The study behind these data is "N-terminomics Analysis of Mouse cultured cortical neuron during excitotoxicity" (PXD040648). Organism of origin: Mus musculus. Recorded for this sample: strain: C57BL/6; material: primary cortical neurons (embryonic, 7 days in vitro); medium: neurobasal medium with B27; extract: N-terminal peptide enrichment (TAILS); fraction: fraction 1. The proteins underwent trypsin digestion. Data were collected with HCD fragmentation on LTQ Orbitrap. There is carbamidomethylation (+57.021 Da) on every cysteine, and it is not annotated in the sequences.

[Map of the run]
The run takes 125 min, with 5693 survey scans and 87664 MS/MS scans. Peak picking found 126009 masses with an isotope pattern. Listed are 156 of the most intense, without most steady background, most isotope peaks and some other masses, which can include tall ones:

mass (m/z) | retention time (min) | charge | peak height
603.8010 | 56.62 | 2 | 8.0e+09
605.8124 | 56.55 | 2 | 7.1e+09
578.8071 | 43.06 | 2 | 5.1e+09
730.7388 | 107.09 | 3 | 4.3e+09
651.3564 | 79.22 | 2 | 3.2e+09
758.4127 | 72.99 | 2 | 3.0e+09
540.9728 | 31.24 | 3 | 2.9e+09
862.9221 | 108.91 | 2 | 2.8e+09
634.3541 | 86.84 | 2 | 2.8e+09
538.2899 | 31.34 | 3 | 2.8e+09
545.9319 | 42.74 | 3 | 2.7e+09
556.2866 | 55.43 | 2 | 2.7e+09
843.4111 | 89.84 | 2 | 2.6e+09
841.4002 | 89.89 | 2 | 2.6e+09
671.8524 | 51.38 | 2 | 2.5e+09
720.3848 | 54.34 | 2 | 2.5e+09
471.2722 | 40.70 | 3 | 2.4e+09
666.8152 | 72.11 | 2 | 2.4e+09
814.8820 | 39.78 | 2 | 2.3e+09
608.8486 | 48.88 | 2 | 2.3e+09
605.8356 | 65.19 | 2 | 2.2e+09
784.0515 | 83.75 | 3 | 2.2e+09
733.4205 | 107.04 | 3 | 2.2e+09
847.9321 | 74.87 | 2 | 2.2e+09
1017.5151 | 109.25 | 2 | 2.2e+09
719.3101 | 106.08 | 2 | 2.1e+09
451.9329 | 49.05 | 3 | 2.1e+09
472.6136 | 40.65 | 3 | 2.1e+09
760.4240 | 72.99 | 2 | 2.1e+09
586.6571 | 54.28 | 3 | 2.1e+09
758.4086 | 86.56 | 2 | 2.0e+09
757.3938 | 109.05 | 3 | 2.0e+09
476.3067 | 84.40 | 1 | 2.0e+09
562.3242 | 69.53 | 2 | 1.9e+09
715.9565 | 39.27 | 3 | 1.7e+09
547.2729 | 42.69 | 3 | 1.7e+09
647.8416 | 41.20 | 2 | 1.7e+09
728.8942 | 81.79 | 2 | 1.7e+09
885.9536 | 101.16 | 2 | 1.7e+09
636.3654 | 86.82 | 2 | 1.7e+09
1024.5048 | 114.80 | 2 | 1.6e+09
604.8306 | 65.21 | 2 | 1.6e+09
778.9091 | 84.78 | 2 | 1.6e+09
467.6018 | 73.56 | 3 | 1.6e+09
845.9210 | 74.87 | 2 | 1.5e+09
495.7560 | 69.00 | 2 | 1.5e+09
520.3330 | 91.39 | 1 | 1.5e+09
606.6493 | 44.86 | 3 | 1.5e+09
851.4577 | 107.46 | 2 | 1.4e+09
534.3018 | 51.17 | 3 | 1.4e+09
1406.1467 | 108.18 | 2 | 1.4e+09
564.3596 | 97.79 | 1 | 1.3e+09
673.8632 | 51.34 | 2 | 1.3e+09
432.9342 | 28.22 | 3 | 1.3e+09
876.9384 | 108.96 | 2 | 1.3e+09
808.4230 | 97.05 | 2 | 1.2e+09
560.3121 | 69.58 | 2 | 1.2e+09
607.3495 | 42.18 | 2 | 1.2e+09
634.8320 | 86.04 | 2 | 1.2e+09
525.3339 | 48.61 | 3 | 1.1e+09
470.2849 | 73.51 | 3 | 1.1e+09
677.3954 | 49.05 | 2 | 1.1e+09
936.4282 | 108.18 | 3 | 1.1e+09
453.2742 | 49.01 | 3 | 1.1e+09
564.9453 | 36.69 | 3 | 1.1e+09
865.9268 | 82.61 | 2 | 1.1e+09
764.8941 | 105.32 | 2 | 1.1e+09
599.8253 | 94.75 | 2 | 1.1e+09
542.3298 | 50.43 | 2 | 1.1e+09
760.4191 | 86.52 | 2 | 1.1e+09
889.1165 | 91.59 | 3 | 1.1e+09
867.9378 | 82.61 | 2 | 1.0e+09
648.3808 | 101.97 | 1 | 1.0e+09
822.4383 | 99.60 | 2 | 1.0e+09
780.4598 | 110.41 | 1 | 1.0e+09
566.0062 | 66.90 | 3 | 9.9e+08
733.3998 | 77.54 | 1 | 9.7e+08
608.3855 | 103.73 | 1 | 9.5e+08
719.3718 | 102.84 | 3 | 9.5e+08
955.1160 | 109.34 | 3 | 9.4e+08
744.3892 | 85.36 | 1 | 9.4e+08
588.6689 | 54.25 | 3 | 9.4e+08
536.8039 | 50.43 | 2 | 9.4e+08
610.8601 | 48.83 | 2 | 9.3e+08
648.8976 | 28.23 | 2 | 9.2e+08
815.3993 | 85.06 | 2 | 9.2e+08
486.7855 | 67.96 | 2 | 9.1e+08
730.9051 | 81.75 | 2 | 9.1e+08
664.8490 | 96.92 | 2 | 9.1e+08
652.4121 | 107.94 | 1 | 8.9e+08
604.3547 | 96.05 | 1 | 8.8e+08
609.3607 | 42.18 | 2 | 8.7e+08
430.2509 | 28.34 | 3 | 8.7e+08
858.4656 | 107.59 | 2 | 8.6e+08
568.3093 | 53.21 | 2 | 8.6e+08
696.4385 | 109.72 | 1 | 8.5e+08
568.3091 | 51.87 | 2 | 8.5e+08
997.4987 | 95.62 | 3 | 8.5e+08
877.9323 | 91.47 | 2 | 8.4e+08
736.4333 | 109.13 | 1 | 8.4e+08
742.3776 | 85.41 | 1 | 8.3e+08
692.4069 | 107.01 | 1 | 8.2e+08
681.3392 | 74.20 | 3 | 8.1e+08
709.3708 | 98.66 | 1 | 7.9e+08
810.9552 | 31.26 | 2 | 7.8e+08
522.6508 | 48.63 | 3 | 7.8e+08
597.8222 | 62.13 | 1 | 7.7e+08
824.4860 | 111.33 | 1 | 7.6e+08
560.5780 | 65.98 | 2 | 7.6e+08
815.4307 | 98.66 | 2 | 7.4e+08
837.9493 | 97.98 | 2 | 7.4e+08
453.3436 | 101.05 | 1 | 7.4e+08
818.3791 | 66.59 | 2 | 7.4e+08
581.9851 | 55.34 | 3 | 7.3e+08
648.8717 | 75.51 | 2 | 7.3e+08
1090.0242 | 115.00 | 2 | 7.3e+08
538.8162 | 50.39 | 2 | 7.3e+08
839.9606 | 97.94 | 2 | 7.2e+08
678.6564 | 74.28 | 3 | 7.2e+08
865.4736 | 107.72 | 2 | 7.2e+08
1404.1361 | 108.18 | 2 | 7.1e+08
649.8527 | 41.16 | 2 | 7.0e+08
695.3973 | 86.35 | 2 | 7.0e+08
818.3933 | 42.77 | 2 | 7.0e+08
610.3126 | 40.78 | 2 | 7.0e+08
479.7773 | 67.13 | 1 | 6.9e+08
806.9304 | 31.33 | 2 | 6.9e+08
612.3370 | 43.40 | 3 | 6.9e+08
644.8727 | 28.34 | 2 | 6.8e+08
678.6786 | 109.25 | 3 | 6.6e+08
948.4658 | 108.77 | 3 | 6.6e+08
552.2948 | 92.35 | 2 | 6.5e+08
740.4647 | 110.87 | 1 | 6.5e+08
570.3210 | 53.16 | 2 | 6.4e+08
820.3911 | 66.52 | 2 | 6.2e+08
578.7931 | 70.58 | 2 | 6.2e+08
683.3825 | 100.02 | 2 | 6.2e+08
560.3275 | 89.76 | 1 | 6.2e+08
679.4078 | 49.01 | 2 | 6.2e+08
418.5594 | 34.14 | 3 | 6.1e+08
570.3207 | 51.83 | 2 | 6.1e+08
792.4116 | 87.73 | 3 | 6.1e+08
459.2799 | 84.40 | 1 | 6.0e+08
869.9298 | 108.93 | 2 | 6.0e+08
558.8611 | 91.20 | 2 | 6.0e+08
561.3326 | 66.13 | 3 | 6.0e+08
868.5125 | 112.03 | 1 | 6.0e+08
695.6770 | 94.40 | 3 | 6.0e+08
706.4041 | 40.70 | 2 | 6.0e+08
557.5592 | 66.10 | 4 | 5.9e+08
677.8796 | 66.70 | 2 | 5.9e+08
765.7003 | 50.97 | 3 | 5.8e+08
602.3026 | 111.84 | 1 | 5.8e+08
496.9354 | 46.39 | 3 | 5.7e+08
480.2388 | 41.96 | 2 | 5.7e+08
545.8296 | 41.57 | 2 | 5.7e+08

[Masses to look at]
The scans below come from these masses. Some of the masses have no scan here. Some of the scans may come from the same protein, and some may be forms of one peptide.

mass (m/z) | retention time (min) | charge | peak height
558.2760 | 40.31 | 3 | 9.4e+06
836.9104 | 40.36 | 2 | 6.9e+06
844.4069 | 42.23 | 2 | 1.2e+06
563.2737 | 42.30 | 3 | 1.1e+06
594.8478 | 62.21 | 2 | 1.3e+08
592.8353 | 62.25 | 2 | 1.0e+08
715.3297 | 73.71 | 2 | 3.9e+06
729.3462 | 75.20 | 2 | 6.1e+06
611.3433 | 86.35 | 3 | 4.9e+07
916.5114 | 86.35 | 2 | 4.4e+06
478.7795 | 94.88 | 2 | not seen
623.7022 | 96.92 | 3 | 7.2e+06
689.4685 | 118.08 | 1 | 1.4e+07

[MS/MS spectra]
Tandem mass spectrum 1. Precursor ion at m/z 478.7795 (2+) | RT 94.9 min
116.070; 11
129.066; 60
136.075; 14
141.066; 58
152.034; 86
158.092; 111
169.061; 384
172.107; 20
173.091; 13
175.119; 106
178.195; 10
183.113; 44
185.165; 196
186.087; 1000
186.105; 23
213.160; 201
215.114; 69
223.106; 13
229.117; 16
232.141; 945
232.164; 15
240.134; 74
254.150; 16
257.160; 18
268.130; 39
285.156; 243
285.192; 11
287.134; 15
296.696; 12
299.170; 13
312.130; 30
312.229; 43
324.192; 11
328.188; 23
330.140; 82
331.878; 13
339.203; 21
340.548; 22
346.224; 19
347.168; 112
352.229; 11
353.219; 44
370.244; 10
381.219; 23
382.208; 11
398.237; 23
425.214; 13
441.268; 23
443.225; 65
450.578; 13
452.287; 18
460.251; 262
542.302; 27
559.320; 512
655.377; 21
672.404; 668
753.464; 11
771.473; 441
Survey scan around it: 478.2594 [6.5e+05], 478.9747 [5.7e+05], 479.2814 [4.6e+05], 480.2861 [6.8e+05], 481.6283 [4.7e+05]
Assignments:
m/z 175.119: y1 +R
m/z 232.141: y2 +G
m/z 347.168: y3 +D
m/z 460.251: y4 +L
m/z 559.320: y5 +V
m/z 672.404: y6 +L
m/z 771.473: y7 +V
m/z 186.087: b2 +GQ
m/z 285.156: b3 +V
m/z 398.237: b4 +L
m/z 215.114: y2-NH3
m/z 330.140: y3-NH3
m/z 443.225: y4-NH3
m/z 655.377: y6-NH3
m/z 753.464: y7-H2O
m/z 441.268: y8-H2O^2
m/z 169.061: b2-NH3
m/z 268.130: b3-NH3
m/z 158.092: a2
m/z 257.160: a3
m/z 370.244: a4
m/z 185.165: int VL-CO
m/z 213.160: int VL
m/z 229.117: int LD
m/z 312.229: int VLV
m/z 328.188: int VLD
Sequences that fit:
1. GQVLVLDGR, probability 0.99

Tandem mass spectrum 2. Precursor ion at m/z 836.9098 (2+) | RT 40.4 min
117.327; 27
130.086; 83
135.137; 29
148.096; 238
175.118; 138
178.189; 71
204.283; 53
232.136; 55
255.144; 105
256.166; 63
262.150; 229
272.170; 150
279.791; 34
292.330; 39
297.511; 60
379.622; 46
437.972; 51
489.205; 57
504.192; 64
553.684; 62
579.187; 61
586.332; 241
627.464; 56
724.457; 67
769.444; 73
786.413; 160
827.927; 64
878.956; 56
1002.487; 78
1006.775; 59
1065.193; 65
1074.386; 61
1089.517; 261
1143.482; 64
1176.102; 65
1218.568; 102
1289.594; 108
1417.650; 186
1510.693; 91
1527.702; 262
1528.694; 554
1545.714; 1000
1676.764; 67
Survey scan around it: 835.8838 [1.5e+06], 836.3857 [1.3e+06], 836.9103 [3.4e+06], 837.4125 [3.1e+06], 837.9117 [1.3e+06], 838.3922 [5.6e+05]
Assignments:
m/z 175.118: y1 +R
m/z 272.170: y2 +P
m/z 586.332: y5 +SNL
m/z 786.413: y7 +AE
m/z 1002.487: y9 +SE
m/z 1089.517: y10 +S
m/z 1218.568: y11 +E
m/z 1289.594: y12 +A
m/z 1417.650: y13 +Q
m/z 1545.714: y14 +Q
m/z 256.166: b2 +(me2)-VQ
m/z 255.144: y2-NH3
m/z 1527.702: y14-H2O
m/z 1528.694: y14-NH3
Sequences that fit:
1. (me2)-VQQAESSEAESNLPR, probability 0.90

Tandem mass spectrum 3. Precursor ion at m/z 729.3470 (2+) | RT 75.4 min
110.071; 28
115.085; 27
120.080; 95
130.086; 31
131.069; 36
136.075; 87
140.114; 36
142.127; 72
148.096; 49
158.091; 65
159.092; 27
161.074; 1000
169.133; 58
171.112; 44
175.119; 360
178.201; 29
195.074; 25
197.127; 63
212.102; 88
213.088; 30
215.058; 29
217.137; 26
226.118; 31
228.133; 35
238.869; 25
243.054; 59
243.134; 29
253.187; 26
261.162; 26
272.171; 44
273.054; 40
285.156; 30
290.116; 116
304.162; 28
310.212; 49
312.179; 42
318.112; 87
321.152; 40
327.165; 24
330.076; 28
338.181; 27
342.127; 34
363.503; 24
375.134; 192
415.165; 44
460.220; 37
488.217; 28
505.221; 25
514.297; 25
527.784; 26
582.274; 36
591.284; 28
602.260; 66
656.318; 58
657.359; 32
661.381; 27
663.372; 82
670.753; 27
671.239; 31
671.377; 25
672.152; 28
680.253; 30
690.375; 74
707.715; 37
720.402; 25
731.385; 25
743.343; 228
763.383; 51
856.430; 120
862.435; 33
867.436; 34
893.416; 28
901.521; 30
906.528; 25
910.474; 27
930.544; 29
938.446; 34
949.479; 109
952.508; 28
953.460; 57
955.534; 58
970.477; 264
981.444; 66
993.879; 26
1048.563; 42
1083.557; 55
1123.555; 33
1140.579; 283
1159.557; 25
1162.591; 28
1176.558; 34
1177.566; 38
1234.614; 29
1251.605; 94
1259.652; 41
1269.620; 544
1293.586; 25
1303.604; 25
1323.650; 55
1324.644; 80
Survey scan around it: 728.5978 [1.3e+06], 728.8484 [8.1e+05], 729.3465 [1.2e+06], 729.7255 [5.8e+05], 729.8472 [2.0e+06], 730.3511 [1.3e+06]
Assignments:
m/z 175.119: y1 +R
m/z 338.181: y2 +Y
m/z 656.318: y5 +GNF
m/z 743.343: y6 +S
m/z 856.430: y7 +I
m/z 970.477: y8 +N
m/z 1083.557: y9 +I
m/z 1140.579: y10 +G
m/z 1269.620: y11 +E
m/z 318.112: b2 +(me2)-CE
m/z 375.134: b3 +G
m/z 488.217: b4 +I
m/z 602.260: b5 +N
m/z 158.091: y1-NH3
m/z 321.152: y2-NH3
m/z 1123.555: y10-NH3
m/z 1251.605: y11-H2O
m/z 161.074: a1
m/z 290.116: a2
m/z 460.220: a4
m/z 171.112: int GI
m/z 228.133: int IN
m/z 285.156: int GIN
m/z 120.080: immonium F
m/z 136.075: immonium Y
Sequences that fit:
1. (me2)-CEGINISGNFYR, probability 0.90

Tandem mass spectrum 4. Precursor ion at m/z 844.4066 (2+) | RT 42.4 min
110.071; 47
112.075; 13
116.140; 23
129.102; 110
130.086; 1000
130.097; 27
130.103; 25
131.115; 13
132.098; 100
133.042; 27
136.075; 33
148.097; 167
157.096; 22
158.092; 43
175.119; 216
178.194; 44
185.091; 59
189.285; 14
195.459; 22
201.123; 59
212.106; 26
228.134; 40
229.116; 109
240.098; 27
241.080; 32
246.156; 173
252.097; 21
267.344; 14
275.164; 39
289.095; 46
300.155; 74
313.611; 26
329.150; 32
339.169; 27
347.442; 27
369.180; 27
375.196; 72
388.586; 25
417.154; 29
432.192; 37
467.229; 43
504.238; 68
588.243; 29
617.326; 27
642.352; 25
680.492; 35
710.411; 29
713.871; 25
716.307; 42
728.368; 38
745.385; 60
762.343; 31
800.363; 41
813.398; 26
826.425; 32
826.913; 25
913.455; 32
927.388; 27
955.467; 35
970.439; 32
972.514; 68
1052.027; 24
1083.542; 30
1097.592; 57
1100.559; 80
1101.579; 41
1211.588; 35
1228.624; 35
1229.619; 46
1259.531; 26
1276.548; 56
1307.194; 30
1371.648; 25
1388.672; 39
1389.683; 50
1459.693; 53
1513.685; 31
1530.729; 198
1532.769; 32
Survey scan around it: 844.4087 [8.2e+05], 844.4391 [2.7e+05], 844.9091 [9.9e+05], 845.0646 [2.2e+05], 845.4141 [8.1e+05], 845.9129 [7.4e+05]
Assignments:
m/z 175.119: y1 +R
m/z 246.156: y2 +A
m/z 375.196: y3 +E
m/z 504.238: y4 +E
m/z 617.326: y5 +I
m/z 745.385: y6 +Q
m/z 972.514: y8 +QV
m/z 1100.559: y9 +Q
m/z 1228.624: y10 +Q
m/z 1388.672: y11 +C
m/z 1459.693: y12 +A
m/z 1530.729: y13 +A
m/z 229.116: b2 +(me2)-EA
m/z 300.155: b3 +A
m/z 588.243: b5 +CQ
m/z 716.307: b6 +Q
m/z 1513.685: b13
m/z 158.092: y1-NH3
m/z 728.368: y6-NH3
m/z 955.467: y8-NH3
m/z 1083.542: y9-NH3
m/z 1211.588: y10-NH3
m/z 1371.648: y11-NH3
m/z 130.086: a1
m/z 201.123: a2
m/z 228.134: int QV
m/z 289.095: int CQ
m/z 417.154: int CQQ
m/z 133.042: immonium C(cam)
m/z 1229.619: y10 isotope
m/z 1389.683: y11 isotope
Sequences that fit:
1. (me2)-EAACQQQVQIEEAR, probability 0.90

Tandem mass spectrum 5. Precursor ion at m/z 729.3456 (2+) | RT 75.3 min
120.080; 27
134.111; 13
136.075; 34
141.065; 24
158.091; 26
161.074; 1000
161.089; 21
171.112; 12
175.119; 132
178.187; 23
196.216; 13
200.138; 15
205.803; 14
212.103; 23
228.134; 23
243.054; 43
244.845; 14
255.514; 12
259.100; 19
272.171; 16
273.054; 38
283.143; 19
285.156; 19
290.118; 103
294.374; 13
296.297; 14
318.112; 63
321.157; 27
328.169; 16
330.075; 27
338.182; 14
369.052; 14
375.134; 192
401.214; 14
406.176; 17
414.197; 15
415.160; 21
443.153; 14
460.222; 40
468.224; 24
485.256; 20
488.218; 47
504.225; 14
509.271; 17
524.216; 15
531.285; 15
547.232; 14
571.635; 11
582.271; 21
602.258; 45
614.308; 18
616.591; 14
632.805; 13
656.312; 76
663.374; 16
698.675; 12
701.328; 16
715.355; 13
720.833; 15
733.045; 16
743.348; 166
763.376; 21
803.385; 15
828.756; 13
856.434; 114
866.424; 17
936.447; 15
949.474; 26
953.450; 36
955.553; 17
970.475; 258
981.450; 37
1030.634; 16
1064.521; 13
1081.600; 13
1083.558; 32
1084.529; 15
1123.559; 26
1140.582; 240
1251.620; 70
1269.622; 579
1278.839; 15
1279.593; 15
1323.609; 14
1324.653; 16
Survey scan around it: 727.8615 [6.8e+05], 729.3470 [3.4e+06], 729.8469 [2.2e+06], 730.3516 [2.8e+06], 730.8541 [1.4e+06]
Same precursor as scan 3 and at about the same time. Recurring here: that scan's y2, y5, y6, y7, y8, y9, y10 and y11.
Assignments:
m/z 175.119: y1 +R
m/z 338.182: y2 +Y
m/z 485.256: y3 +F
m/z 656.312: y5 +GN
m/z 743.348: y6 +S
m/z 856.434: y7 +I
m/z 970.475: y8 +N
m/z 1083.558: y9 +I
m/z 1140.582: y10 +G
m/z 1269.622: y11 +E
m/z 318.112: b2 +(me2)-CE
m/z 375.134: b3 +G
m/z 488.218: b4 +I
m/z 602.258: b5 +N
m/z 158.091: y1-NH3
m/z 321.157: y2-NH3
m/z 468.224: y3-NH3
m/z 582.271: y4-NH3
m/z 953.450: y8-NH3
m/z 1123.559: y10-NH3
m/z 1251.620: y11-H2O
m/z 161.074: a1
m/z 290.118: a2
m/z 460.222: a4
m/z 720.833: precursor-NH3^2
m/z 171.112: int GI
m/z 200.138: int IN-CO
m/z 228.134: int IN
m/z 285.156: int GIN
m/z 414.197: int EGIN
m/z 120.080: immonium F
m/z 136.075: immonium Y
Sequences that fit:
1. (me2)-CEGINISGNFYR, probability 0.90

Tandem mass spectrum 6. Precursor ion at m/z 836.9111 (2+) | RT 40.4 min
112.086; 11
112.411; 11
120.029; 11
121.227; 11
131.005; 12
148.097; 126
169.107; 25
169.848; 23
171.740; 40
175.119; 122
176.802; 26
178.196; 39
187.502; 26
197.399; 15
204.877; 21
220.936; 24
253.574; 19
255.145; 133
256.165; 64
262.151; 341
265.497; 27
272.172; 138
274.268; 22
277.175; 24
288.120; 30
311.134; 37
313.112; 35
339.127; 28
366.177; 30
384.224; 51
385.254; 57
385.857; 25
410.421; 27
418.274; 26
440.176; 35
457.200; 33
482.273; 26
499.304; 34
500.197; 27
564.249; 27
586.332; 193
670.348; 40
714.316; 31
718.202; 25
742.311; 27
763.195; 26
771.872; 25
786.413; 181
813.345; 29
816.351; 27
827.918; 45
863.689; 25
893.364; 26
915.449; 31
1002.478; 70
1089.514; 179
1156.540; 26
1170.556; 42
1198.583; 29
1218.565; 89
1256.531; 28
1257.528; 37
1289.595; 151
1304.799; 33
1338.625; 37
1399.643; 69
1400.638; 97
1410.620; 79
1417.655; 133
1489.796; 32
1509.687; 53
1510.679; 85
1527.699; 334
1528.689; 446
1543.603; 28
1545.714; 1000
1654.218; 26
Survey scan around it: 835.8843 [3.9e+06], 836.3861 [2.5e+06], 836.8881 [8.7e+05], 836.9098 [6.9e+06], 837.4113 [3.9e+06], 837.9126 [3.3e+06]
The same precursor as scan 2 and at about the same time. The peaks in common include that scan's y5, y7, y9, y10, y11, y12, y13 and y14.
Assignments:
m/z 175.119: y1 +R
m/z 272.172: y2 +P
m/z 385.254: y3 +L
m/z 499.304: y4 +N
m/z 586.332: y5 +S
m/z 786.413: y7 +AE
m/z 915.449: y8 +E
m/z 1002.478: y9 +S
m/z 1089.514: y10 +S
m/z 1218.565: y11 +E
m/z 1289.595: y12 +A
m/z 1417.655: y13 +Q
m/z 1545.714: y14 +Q
m/z 256.165: b2 +(me2)-VQ
m/z 384.224: b3 +Q
m/z 255.145: y2-NH3
m/z 482.273: y4-NH3
m/z 1399.643: y13-H2O
m/z 1400.638: y13-NH3
m/z 1527.699: y14-H2O
m/z 1528.689: y14-NH3
m/z 827.918: precursor-H2O^2
m/z 288.120: int AES
m/z 112.086: immonium R-NH3
Sequences that fit:
1. (me2)-VQQAESSEAESNLPR, probability 0.90

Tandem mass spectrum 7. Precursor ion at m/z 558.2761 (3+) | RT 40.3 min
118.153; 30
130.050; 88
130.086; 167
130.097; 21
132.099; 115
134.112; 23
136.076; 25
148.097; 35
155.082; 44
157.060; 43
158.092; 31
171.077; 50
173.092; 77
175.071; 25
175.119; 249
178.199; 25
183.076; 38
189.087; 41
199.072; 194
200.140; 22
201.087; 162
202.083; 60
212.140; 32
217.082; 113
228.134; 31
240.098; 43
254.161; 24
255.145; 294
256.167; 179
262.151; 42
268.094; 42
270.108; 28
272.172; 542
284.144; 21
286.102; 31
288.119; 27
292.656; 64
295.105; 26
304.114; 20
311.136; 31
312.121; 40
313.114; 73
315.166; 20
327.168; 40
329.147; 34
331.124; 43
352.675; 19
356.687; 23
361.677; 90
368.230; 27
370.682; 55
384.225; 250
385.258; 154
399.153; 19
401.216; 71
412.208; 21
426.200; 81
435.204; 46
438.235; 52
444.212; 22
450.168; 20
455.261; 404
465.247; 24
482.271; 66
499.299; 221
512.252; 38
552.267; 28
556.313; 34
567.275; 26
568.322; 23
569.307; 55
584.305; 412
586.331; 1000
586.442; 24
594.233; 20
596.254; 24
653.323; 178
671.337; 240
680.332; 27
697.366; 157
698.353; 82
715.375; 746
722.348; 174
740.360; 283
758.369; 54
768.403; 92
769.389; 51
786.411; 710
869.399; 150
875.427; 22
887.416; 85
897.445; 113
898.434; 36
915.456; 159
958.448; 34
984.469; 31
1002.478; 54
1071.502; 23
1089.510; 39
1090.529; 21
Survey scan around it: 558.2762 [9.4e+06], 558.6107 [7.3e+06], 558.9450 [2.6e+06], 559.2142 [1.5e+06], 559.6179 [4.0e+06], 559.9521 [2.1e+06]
Same neutral mass as scan 6, in a different charge state and at about the same time. The peaks in common include that scan's y2, y3, y4, y5, y7, y8, y9 and y10.
Assignments:
m/z 175.119: y1 +R
m/z 272.172: y2 +P
m/z 385.258: y3 +L
m/z 499.299: y4 +N
m/z 586.331: y5 +S
m/z 715.375: y6 +E
m/z 786.411: y7 +A
m/z 915.456: y8 +E
m/z 1002.478: y9 +S
m/z 1089.510: y10 +S
m/z 256.167: b2 +(me2)-VQ
m/z 384.225: b3 +Q
m/z 455.261: b4 +A
m/z 584.305: b5 +E
m/z 671.337: b6 +S
m/z 758.369: b7 +S
m/z 887.416: b8 +E
m/z 958.448: b9 +A
m/z 158.092: y1-NH3
m/z 254.161: y2-H2O
m/z 255.145: y2-NH3
m/z 368.230: y3-NH3
m/z 482.271: y4-NH3
m/z 568.322: y5-H2O
m/z 569.307: y5-NH3
m/z 697.366: y6-H2O
m/z 698.353: y6-NH3
m/z 768.403: y7-H2O
m/z 769.389: y7-NH3
m/z 897.445: y8-H2O
m/z 898.434: y8-NH3
m/z 984.469: y9-H2O
m/z 1071.502: y10-H2O
m/z 438.235: b4-NH3
m/z 567.275: b5-NH3
m/z 653.323: b6-H2O
m/z 740.360: b7-H2O
m/z 869.399: b8-H2O
m/z 556.313: a5
m/z 157.060: int SS-H2O
m/z 173.092: int AE-CO
m/z 175.071: int SS
m/z 183.076: int AE-H2O
m/z 189.087: int ES-CO
m/z 199.072: int ES-H2O
m/z 200.140: int NL-CO
m/z 201.087: int AE
m/z 202.083: int SN
m/z 217.082: int ES
m/z 228.134: int NL
m/z 270.108: int AES-H2O
m/z 286.102: int ESS-H2O
m/z 288.119: int AES
m/z 304.114: int ESS
m/z 311.136: int QAE-H2O
m/z 313.114: int ESN-H2O
m/z 315.166: int SNL
m/z 329.147: int QAE
m/z 331.124: int ESN
m/z 444.212: int ESNL
Sequences that fit:
1. (me2)-VQQAESSEAESNLPR, probability 0.90

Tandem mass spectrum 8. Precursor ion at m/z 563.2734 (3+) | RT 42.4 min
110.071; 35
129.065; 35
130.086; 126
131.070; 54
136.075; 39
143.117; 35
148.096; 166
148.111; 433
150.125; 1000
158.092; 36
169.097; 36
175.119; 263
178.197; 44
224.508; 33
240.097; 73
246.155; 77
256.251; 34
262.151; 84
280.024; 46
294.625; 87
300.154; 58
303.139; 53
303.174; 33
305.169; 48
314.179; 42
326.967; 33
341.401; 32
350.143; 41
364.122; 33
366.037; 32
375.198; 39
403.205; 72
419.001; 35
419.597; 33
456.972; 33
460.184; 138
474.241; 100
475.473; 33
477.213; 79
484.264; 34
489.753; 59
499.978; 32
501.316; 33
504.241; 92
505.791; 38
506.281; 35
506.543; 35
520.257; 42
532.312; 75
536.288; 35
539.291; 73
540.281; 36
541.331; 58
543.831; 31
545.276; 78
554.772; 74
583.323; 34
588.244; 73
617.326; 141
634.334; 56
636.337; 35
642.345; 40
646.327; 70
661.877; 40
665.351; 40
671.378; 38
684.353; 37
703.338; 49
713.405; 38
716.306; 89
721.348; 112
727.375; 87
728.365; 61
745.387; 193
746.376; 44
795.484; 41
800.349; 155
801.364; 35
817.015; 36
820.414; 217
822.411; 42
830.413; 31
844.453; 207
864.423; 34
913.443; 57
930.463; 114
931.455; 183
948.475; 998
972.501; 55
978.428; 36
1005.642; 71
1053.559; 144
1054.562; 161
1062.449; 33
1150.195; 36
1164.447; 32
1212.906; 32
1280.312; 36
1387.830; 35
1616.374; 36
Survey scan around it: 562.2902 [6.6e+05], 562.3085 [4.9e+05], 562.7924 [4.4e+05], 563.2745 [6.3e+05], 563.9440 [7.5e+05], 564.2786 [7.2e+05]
Same neutral mass as scan 4, in a different charge state and at about the same time. The peaks in common include that scan's b6, y1, y2, y3, y4, y5, y6 and y8.
Assignments:
m/z 175.119: y1 +R
m/z 246.155: y2 +A
m/z 375.198: y3 +E
m/z 504.241: y4 +E
m/z 617.326: y5 +I
m/z 745.387: y6 +Q
m/z 844.453: y7 +V
m/z 972.501: y8 +Q
m/z 300.154: b3 +(me2)-EAA
m/z 460.184: b4 +C
m/z 588.244: b5 +Q
m/z 716.306: b6 +Q
m/z 158.092: y1-NH3
m/z 727.375: y6-H2O
m/z 728.365: y6-NH3
m/z 721.348: y12-H2O^2
m/z 130.086: a1
Sequences that fit:
1. (me2)-EAACQQQVQIEEAR, probability 0.90

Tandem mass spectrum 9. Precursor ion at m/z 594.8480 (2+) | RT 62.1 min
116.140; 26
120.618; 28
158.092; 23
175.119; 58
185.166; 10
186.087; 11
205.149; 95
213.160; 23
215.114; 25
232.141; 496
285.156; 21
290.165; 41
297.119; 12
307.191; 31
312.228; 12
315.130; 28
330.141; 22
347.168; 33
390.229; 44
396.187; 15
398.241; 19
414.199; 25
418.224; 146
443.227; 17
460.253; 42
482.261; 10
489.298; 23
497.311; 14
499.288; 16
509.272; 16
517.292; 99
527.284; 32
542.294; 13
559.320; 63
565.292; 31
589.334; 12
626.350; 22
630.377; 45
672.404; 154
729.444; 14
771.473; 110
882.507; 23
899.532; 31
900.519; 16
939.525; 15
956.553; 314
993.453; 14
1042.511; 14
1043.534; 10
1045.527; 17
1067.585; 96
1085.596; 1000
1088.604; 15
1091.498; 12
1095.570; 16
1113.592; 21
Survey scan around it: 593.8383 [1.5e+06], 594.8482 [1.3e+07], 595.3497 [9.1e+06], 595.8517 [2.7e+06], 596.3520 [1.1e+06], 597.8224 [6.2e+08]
Relative to scan 1, the neutral mass is about 232.14 Da heavier. Shared peaks include that scan's y1, y2, y3, y4, y5, y6 and y7. Shifted by that mass: that scan's b2 to 418.224 (b4 here), b3 to 517.292 (b5 here), b4 to 630.377 (b6 here).
Assignments:
m/z 175.119: y1 +R
m/z 232.141: y2 +G
m/z 347.168: y3 +D
m/z 460.253: y4 +L
m/z 559.320: y5 +V
m/z 672.404: y6 +L
m/z 771.473: y7 +V
m/z 899.532: y8 +Q
m/z 956.553: y9 +G
m/z 1085.596: y10 +E
m/z 290.165: b3 +(me2+4)-AEG
m/z 418.224: b4 +Q
m/z 517.292: b5 +V
m/z 630.377: b6 +L
m/z 729.444: b7 +V
m/z 158.092: y1-NH3
m/z 215.114: y2-NH3
m/z 330.141: y3-NH3
m/z 443.227: y4-NH3
m/z 542.294: y5-NH3
m/z 882.507: y8-NH3
m/z 939.525: y9-NH3
m/z 1067.585: y10-H2O
m/z 205.149: a2
m/z 390.229: a4
m/z 489.298: a5
m/z 185.166: int VL-CO
m/z 186.087: int GQ
m/z 213.160: int VL
m/z 285.156: int GQV
m/z 297.119: int EGQ-H2O
m/z 312.228: int VLV
m/z 315.130: int EGQ
m/z 398.241: int GQVL
m/z 414.199: int EGQV
Sequences that fit:
1. (me2+4)-AEGQVLVLDGR, probability 0.90

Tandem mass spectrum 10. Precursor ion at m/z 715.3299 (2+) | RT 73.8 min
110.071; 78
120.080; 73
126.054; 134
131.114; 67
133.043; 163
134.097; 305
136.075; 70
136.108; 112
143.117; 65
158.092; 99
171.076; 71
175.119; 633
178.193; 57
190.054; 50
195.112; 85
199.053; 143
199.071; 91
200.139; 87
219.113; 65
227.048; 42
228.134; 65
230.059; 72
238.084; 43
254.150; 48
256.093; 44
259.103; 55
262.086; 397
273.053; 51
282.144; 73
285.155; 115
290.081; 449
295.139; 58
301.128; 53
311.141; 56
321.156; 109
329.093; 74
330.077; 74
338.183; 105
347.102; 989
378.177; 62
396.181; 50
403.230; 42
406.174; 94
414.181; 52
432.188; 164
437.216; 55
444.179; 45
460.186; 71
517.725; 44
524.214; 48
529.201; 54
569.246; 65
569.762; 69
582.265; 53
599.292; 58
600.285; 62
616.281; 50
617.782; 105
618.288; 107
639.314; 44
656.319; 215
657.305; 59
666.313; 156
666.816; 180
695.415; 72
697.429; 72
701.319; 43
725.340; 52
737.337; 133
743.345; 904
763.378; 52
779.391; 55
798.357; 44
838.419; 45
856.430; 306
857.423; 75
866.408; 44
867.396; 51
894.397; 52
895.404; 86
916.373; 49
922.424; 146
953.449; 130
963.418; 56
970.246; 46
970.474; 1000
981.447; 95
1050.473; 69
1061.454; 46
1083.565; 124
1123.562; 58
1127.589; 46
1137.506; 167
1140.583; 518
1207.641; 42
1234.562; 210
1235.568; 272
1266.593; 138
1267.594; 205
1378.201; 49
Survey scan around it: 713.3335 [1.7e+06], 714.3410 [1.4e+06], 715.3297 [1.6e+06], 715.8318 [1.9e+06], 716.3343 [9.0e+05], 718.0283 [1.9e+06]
Relative to scan 5, the neutral mass is about 28.03 Da lighter. The peaks in common include scan 5's y1, y2, y5, y6, y7, y8, y9 and y10. Moved by the same mass: that scan's b2 to 290.081, b3 to 347.102, b4 to 460.186.
Assignments:
m/z 175.119: y1 +R
m/z 338.183: y2 +Y
m/z 599.292: y4 +NF
m/z 656.319: y5 +G
m/z 743.345: y6 +S
m/z 856.430: y7 +I
m/z 970.474: y8 +N
m/z 1083.565: y9 +I
m/z 1140.583: y10 +G
m/z 290.081: b2 +CE
m/z 347.102: b3 +G
m/z 460.186: b4 +I
m/z 158.092: y1-NH3
m/z 321.156: y2-NH3
m/z 582.265: y4-NH3
m/z 725.340: y6-H2O
m/z 838.419: y7-H2O
m/z 953.449: y8-NH3
m/z 1123.562: y10-NH3
m/z 329.093: b3-H2O
m/z 133.043: a1
m/z 262.086: a2
m/z 200.139: int IN-CO
m/z 228.134: int IN
m/z 259.103: int SGN
m/z 285.155: int GIN
m/z 311.141: int FY
m/z 406.174: int SGNF
m/z 120.080: immonium F
m/z 136.075: immonium Y
Sequences that fit:
1. CEGINISGNFYR, probability 0.99

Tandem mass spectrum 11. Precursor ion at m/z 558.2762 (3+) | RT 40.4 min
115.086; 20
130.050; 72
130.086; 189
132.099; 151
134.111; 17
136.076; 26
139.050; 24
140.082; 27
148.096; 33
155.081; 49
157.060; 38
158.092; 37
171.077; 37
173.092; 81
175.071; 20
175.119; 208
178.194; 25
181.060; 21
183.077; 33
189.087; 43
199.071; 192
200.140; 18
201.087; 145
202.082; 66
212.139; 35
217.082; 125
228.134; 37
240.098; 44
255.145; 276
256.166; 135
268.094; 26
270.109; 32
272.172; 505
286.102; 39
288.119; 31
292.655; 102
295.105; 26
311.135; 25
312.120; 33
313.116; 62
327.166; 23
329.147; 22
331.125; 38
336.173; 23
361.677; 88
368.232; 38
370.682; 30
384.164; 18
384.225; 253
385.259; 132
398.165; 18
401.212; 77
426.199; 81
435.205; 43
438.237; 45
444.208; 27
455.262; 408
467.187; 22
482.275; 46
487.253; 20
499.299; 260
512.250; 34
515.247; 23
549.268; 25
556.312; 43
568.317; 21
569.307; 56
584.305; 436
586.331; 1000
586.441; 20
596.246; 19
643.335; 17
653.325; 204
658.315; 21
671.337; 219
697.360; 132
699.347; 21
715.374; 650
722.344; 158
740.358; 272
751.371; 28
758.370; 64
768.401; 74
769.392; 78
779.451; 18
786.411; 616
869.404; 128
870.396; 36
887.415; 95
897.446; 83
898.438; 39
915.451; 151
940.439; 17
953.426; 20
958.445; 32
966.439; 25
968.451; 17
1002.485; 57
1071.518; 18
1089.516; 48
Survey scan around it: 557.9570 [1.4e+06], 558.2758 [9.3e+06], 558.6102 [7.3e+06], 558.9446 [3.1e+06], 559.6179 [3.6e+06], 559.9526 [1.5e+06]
Same precursor as scan 7 and at about the same time. Shared peaks include scan 7's y3, y4, y5, y6, y7, y8, y9 and y10.
Assignments:
m/z 175.119: y1 +R
m/z 272.172: y2 +P
m/z 385.259: y3 +L
m/z 499.299: y4 +N
m/z 586.331: y5 +S
m/z 715.374: y6 +E
m/z 786.411: y7 +A
m/z 915.451: y8 +E
m/z 1002.485: y9 +S
m/z 1089.516: y10 +S
m/z 256.166: b2 +(me2)-VQ
m/z 384.225: b3 +Q
m/z 455.262: b4 +A
m/z 584.305: b5 +E
m/z 671.337: b6 +S
m/z 758.370: b7 +S
m/z 887.415: b8 +E
m/z 958.445: b9 +A
m/z 158.092: y1-NH3
m/z 255.145: y2-NH3
m/z 368.232: y3-NH3
m/z 482.275: y4-NH3
m/z 568.317: y5-H2O
m/z 569.307: y5-NH3
m/z 697.360: y6-H2O
m/z 768.401: y7-H2O
m/z 769.392: y7-NH3
m/z 897.446: y8-H2O
m/z 438.237: b4-NH3
m/z 653.325: b6-H2O
m/z 740.358: b7-H2O
m/z 869.404: b8-H2O
m/z 940.439: b9-H2O
m/z 556.312: a5
m/z 157.060: int SS-H2O
m/z 173.092: int AE-CO
m/z 175.071: int SS
m/z 183.077: int AE-H2O
m/z 189.087: int ES-CO
m/z 199.071: int ES-H2O
m/z 200.140: int NL-CO
m/z 201.087: int AE
m/z 202.082: int SN
m/z 217.082: int ES
m/z 228.134: int NL
m/z 270.109: int AES-H2O
m/z 288.119: int AES
m/z 311.135: int QAE-H2O
m/z 313.116: int ESN-H2O
m/z 329.147: int QAE
m/z 331.125: int ESN
m/z 444.208: int ESNL
Sequences that fit:
1. (me2)-VQQAESSEAESNLPR, probability 0.90

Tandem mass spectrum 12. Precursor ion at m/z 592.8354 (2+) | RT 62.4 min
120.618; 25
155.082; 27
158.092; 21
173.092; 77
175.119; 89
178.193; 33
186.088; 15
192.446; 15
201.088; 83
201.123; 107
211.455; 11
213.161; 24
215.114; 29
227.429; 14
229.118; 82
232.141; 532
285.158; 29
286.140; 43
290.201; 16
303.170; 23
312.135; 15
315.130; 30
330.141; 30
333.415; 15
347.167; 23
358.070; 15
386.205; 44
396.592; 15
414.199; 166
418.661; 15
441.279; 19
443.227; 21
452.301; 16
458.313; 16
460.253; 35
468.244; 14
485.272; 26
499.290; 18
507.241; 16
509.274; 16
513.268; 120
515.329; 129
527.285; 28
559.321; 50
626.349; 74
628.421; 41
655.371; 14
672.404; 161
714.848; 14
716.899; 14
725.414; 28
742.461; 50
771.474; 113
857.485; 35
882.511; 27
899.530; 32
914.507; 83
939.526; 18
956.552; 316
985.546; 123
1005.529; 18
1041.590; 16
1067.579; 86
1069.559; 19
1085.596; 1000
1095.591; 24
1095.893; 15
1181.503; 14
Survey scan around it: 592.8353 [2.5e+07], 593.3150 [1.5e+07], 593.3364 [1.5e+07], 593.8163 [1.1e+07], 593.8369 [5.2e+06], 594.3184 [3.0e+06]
Against scan 9, this peptide measures about 4.03 Da lighter. Recurring here: that scan's y3, y4, y5, y6, y7, y8, y9 and y10. Shifted by that mass: that scan's b3 to 286.140, b4 to 414.199, b5 to 513.268, b6 to 626.349, b7 to 725.414.
Assignments:
m/z 175.119: y1 +R
m/z 232.141: y2 +G
m/z 347.167: y3 +D
m/z 460.253: y4 +L
m/z 559.321: y5 +V
m/z 672.404: y6 +L
m/z 771.474: y7 +V
m/z 899.530: y8 +Q
m/z 956.552: y9 +G
m/z 1085.596: y10 +E
m/z 229.118: b2 +(me2)-AE
m/z 286.140: b3 +G
m/z 414.199: b4 +Q
m/z 513.268: b5 +V
m/z 626.349: b6 +L
m/z 725.414: b7 +V
m/z 158.092: y1-NH3
m/z 215.114: y2-NH3
m/z 330.141: y3-NH3
m/z 443.227: y4-NH3
m/z 655.371: y6-NH3
m/z 882.511: y8-NH3
m/z 939.526: y9-NH3
m/z 1067.579: y10-H2O
m/z 201.123: a2
m/z 386.205: a4
m/z 485.272: a5
m/z 186.088: int GQ
m/z 213.161: int VL
m/z 285.158: int GQV
m/z 315.130: int EGQ
Sequences that fit:
1. (me2)-AEGQVLVLDGR, probability 0.90

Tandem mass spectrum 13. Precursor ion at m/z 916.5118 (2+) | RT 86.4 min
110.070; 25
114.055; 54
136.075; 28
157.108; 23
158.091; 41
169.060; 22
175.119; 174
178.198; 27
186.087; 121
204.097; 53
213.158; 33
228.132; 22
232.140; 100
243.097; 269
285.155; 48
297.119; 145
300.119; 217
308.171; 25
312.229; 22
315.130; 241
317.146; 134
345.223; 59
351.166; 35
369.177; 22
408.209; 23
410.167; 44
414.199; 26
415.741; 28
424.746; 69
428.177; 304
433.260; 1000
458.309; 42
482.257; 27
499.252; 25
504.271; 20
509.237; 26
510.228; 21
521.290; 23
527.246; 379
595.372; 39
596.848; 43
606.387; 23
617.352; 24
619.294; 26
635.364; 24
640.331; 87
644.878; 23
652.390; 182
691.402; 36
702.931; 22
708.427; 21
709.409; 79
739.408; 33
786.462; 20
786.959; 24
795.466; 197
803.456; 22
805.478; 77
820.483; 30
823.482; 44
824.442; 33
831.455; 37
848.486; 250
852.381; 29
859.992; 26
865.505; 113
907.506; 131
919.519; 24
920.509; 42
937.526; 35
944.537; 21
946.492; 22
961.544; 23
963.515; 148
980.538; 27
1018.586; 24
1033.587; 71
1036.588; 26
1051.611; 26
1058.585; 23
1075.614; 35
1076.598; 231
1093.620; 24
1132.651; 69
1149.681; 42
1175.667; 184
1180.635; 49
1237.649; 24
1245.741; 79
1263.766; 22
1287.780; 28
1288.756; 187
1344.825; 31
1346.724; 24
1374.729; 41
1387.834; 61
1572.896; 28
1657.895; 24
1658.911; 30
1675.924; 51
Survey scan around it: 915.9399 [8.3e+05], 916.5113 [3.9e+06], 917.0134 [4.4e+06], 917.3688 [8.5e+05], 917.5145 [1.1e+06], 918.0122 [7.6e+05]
Assignments:
m/z 175.119: y1 +R
m/z 232.140: y2 +G
m/z 345.223: y3 +L
m/z 458.309: y4 +L
m/z 595.372: y5 +H
m/z 652.390: y6 +G
m/z 865.505: y8 +GR
m/z 433.260: y8^2
m/z 980.538: y9 +D
m/z 1093.620: y10 +L
m/z 596.848: y11^2 +V
m/z 702.931: y13^2 +VL
m/z 795.466: y15^2 +GQ
m/z 859.992: y16^2 +E
m/z 114.055: b1 +(ac)-A
m/z 243.097: b2 +E
m/z 300.119: b3 +G
m/z 428.177: b4 +Q
m/z 527.246: b5 +V
m/z 640.331: b6 +L
m/z 739.408: b7 +V
m/z 1180.635: b11
m/z 1237.649: b12 +G
m/z 1374.729: b13 +H
m/z 1657.895: b16 +LLG
m/z 157.108: y1-H2O
m/z 158.091: y1-NH3
m/z 635.364: y6-NH3
m/z 848.486: y8-NH3
m/z 424.746: y8-NH3^2
m/z 963.515: y9-NH3
m/z 482.257: y9-NH3^2
m/z 1075.614: y10-H2O
m/z 1076.598: y10-NH3
m/z 1175.667: y11-NH3
m/z 1287.780: y12-H2O
m/z 1288.756: y12-NH3
m/z 644.878: y12-NH3^2
m/z 1387.834: y13-NH3
m/z 1572.896: y15-NH3
m/z 786.462: y15-H2O^2
m/z 786.959: y15-NH3^2
m/z 410.167: b4-H2O
m/z 509.237: b5-H2O
m/z 499.252: a5
m/z 1346.724: a13
m/z 907.506: precursor-H2O^2
m/z 186.087: int GQ
m/z 213.158: int VL
m/z 228.132: int QV
m/z 285.155: int GQV
m/z 297.119: int EGQ-H2O
m/z 308.171: int GHL
m/z 312.229: int VLV
m/z 315.130: int EGQ
m/z 408.209: int GRGH
m/z 414.199: int EGQV
m/z 110.070: immonium H
m/z 1658.911: b16 isotope
Sequences that fit:
1. (ac)-AEGQVLVLDGRGHLLGR, probability 0.99

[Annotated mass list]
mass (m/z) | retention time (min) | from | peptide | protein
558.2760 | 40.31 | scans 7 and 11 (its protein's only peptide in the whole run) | (me2)-VQQAESSEAESNLPR | Sox11 (rests on one peptide)
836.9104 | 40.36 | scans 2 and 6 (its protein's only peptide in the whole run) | (me2)-VQQAESSEAESNLPR | Sox11 (rests on one peptide)
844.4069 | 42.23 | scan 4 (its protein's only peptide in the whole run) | (me2)-EAACQQQVQIEEAR | Agrn (rests on one peptide)
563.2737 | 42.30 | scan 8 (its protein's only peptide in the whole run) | (me2)-EAACQQQVQIEEAR | Agrn (rests on one peptide)
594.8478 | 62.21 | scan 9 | (me2+4)-AEGQVLVLDGR | Rpl13a
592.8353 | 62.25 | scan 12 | (me2)-AEGQVLVLDGR | Rpl13a
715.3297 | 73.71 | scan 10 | CEGINISGNFYR | Rpl13a
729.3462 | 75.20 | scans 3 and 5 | (me2)-CEGINISGNFYR | Rpl13a
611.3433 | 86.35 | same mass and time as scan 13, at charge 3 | (ac)-AEGQVLVLDGRGHLLGR | Rpl13a
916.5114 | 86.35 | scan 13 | (ac)-AEGQVLVLDGRGHLLGR | Rpl13a
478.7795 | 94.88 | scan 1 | GQVLVLDGR | Rpl13a
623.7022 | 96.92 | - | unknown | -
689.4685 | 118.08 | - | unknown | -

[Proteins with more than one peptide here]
- Scans 1, 3, 5, 9, 10, 12 and 13: 4 peptides of Large ribosomal subunit protein uL13 (Rpl13a, P19253). These scans cover residues 2-18 and 38-49 of its 203 residues.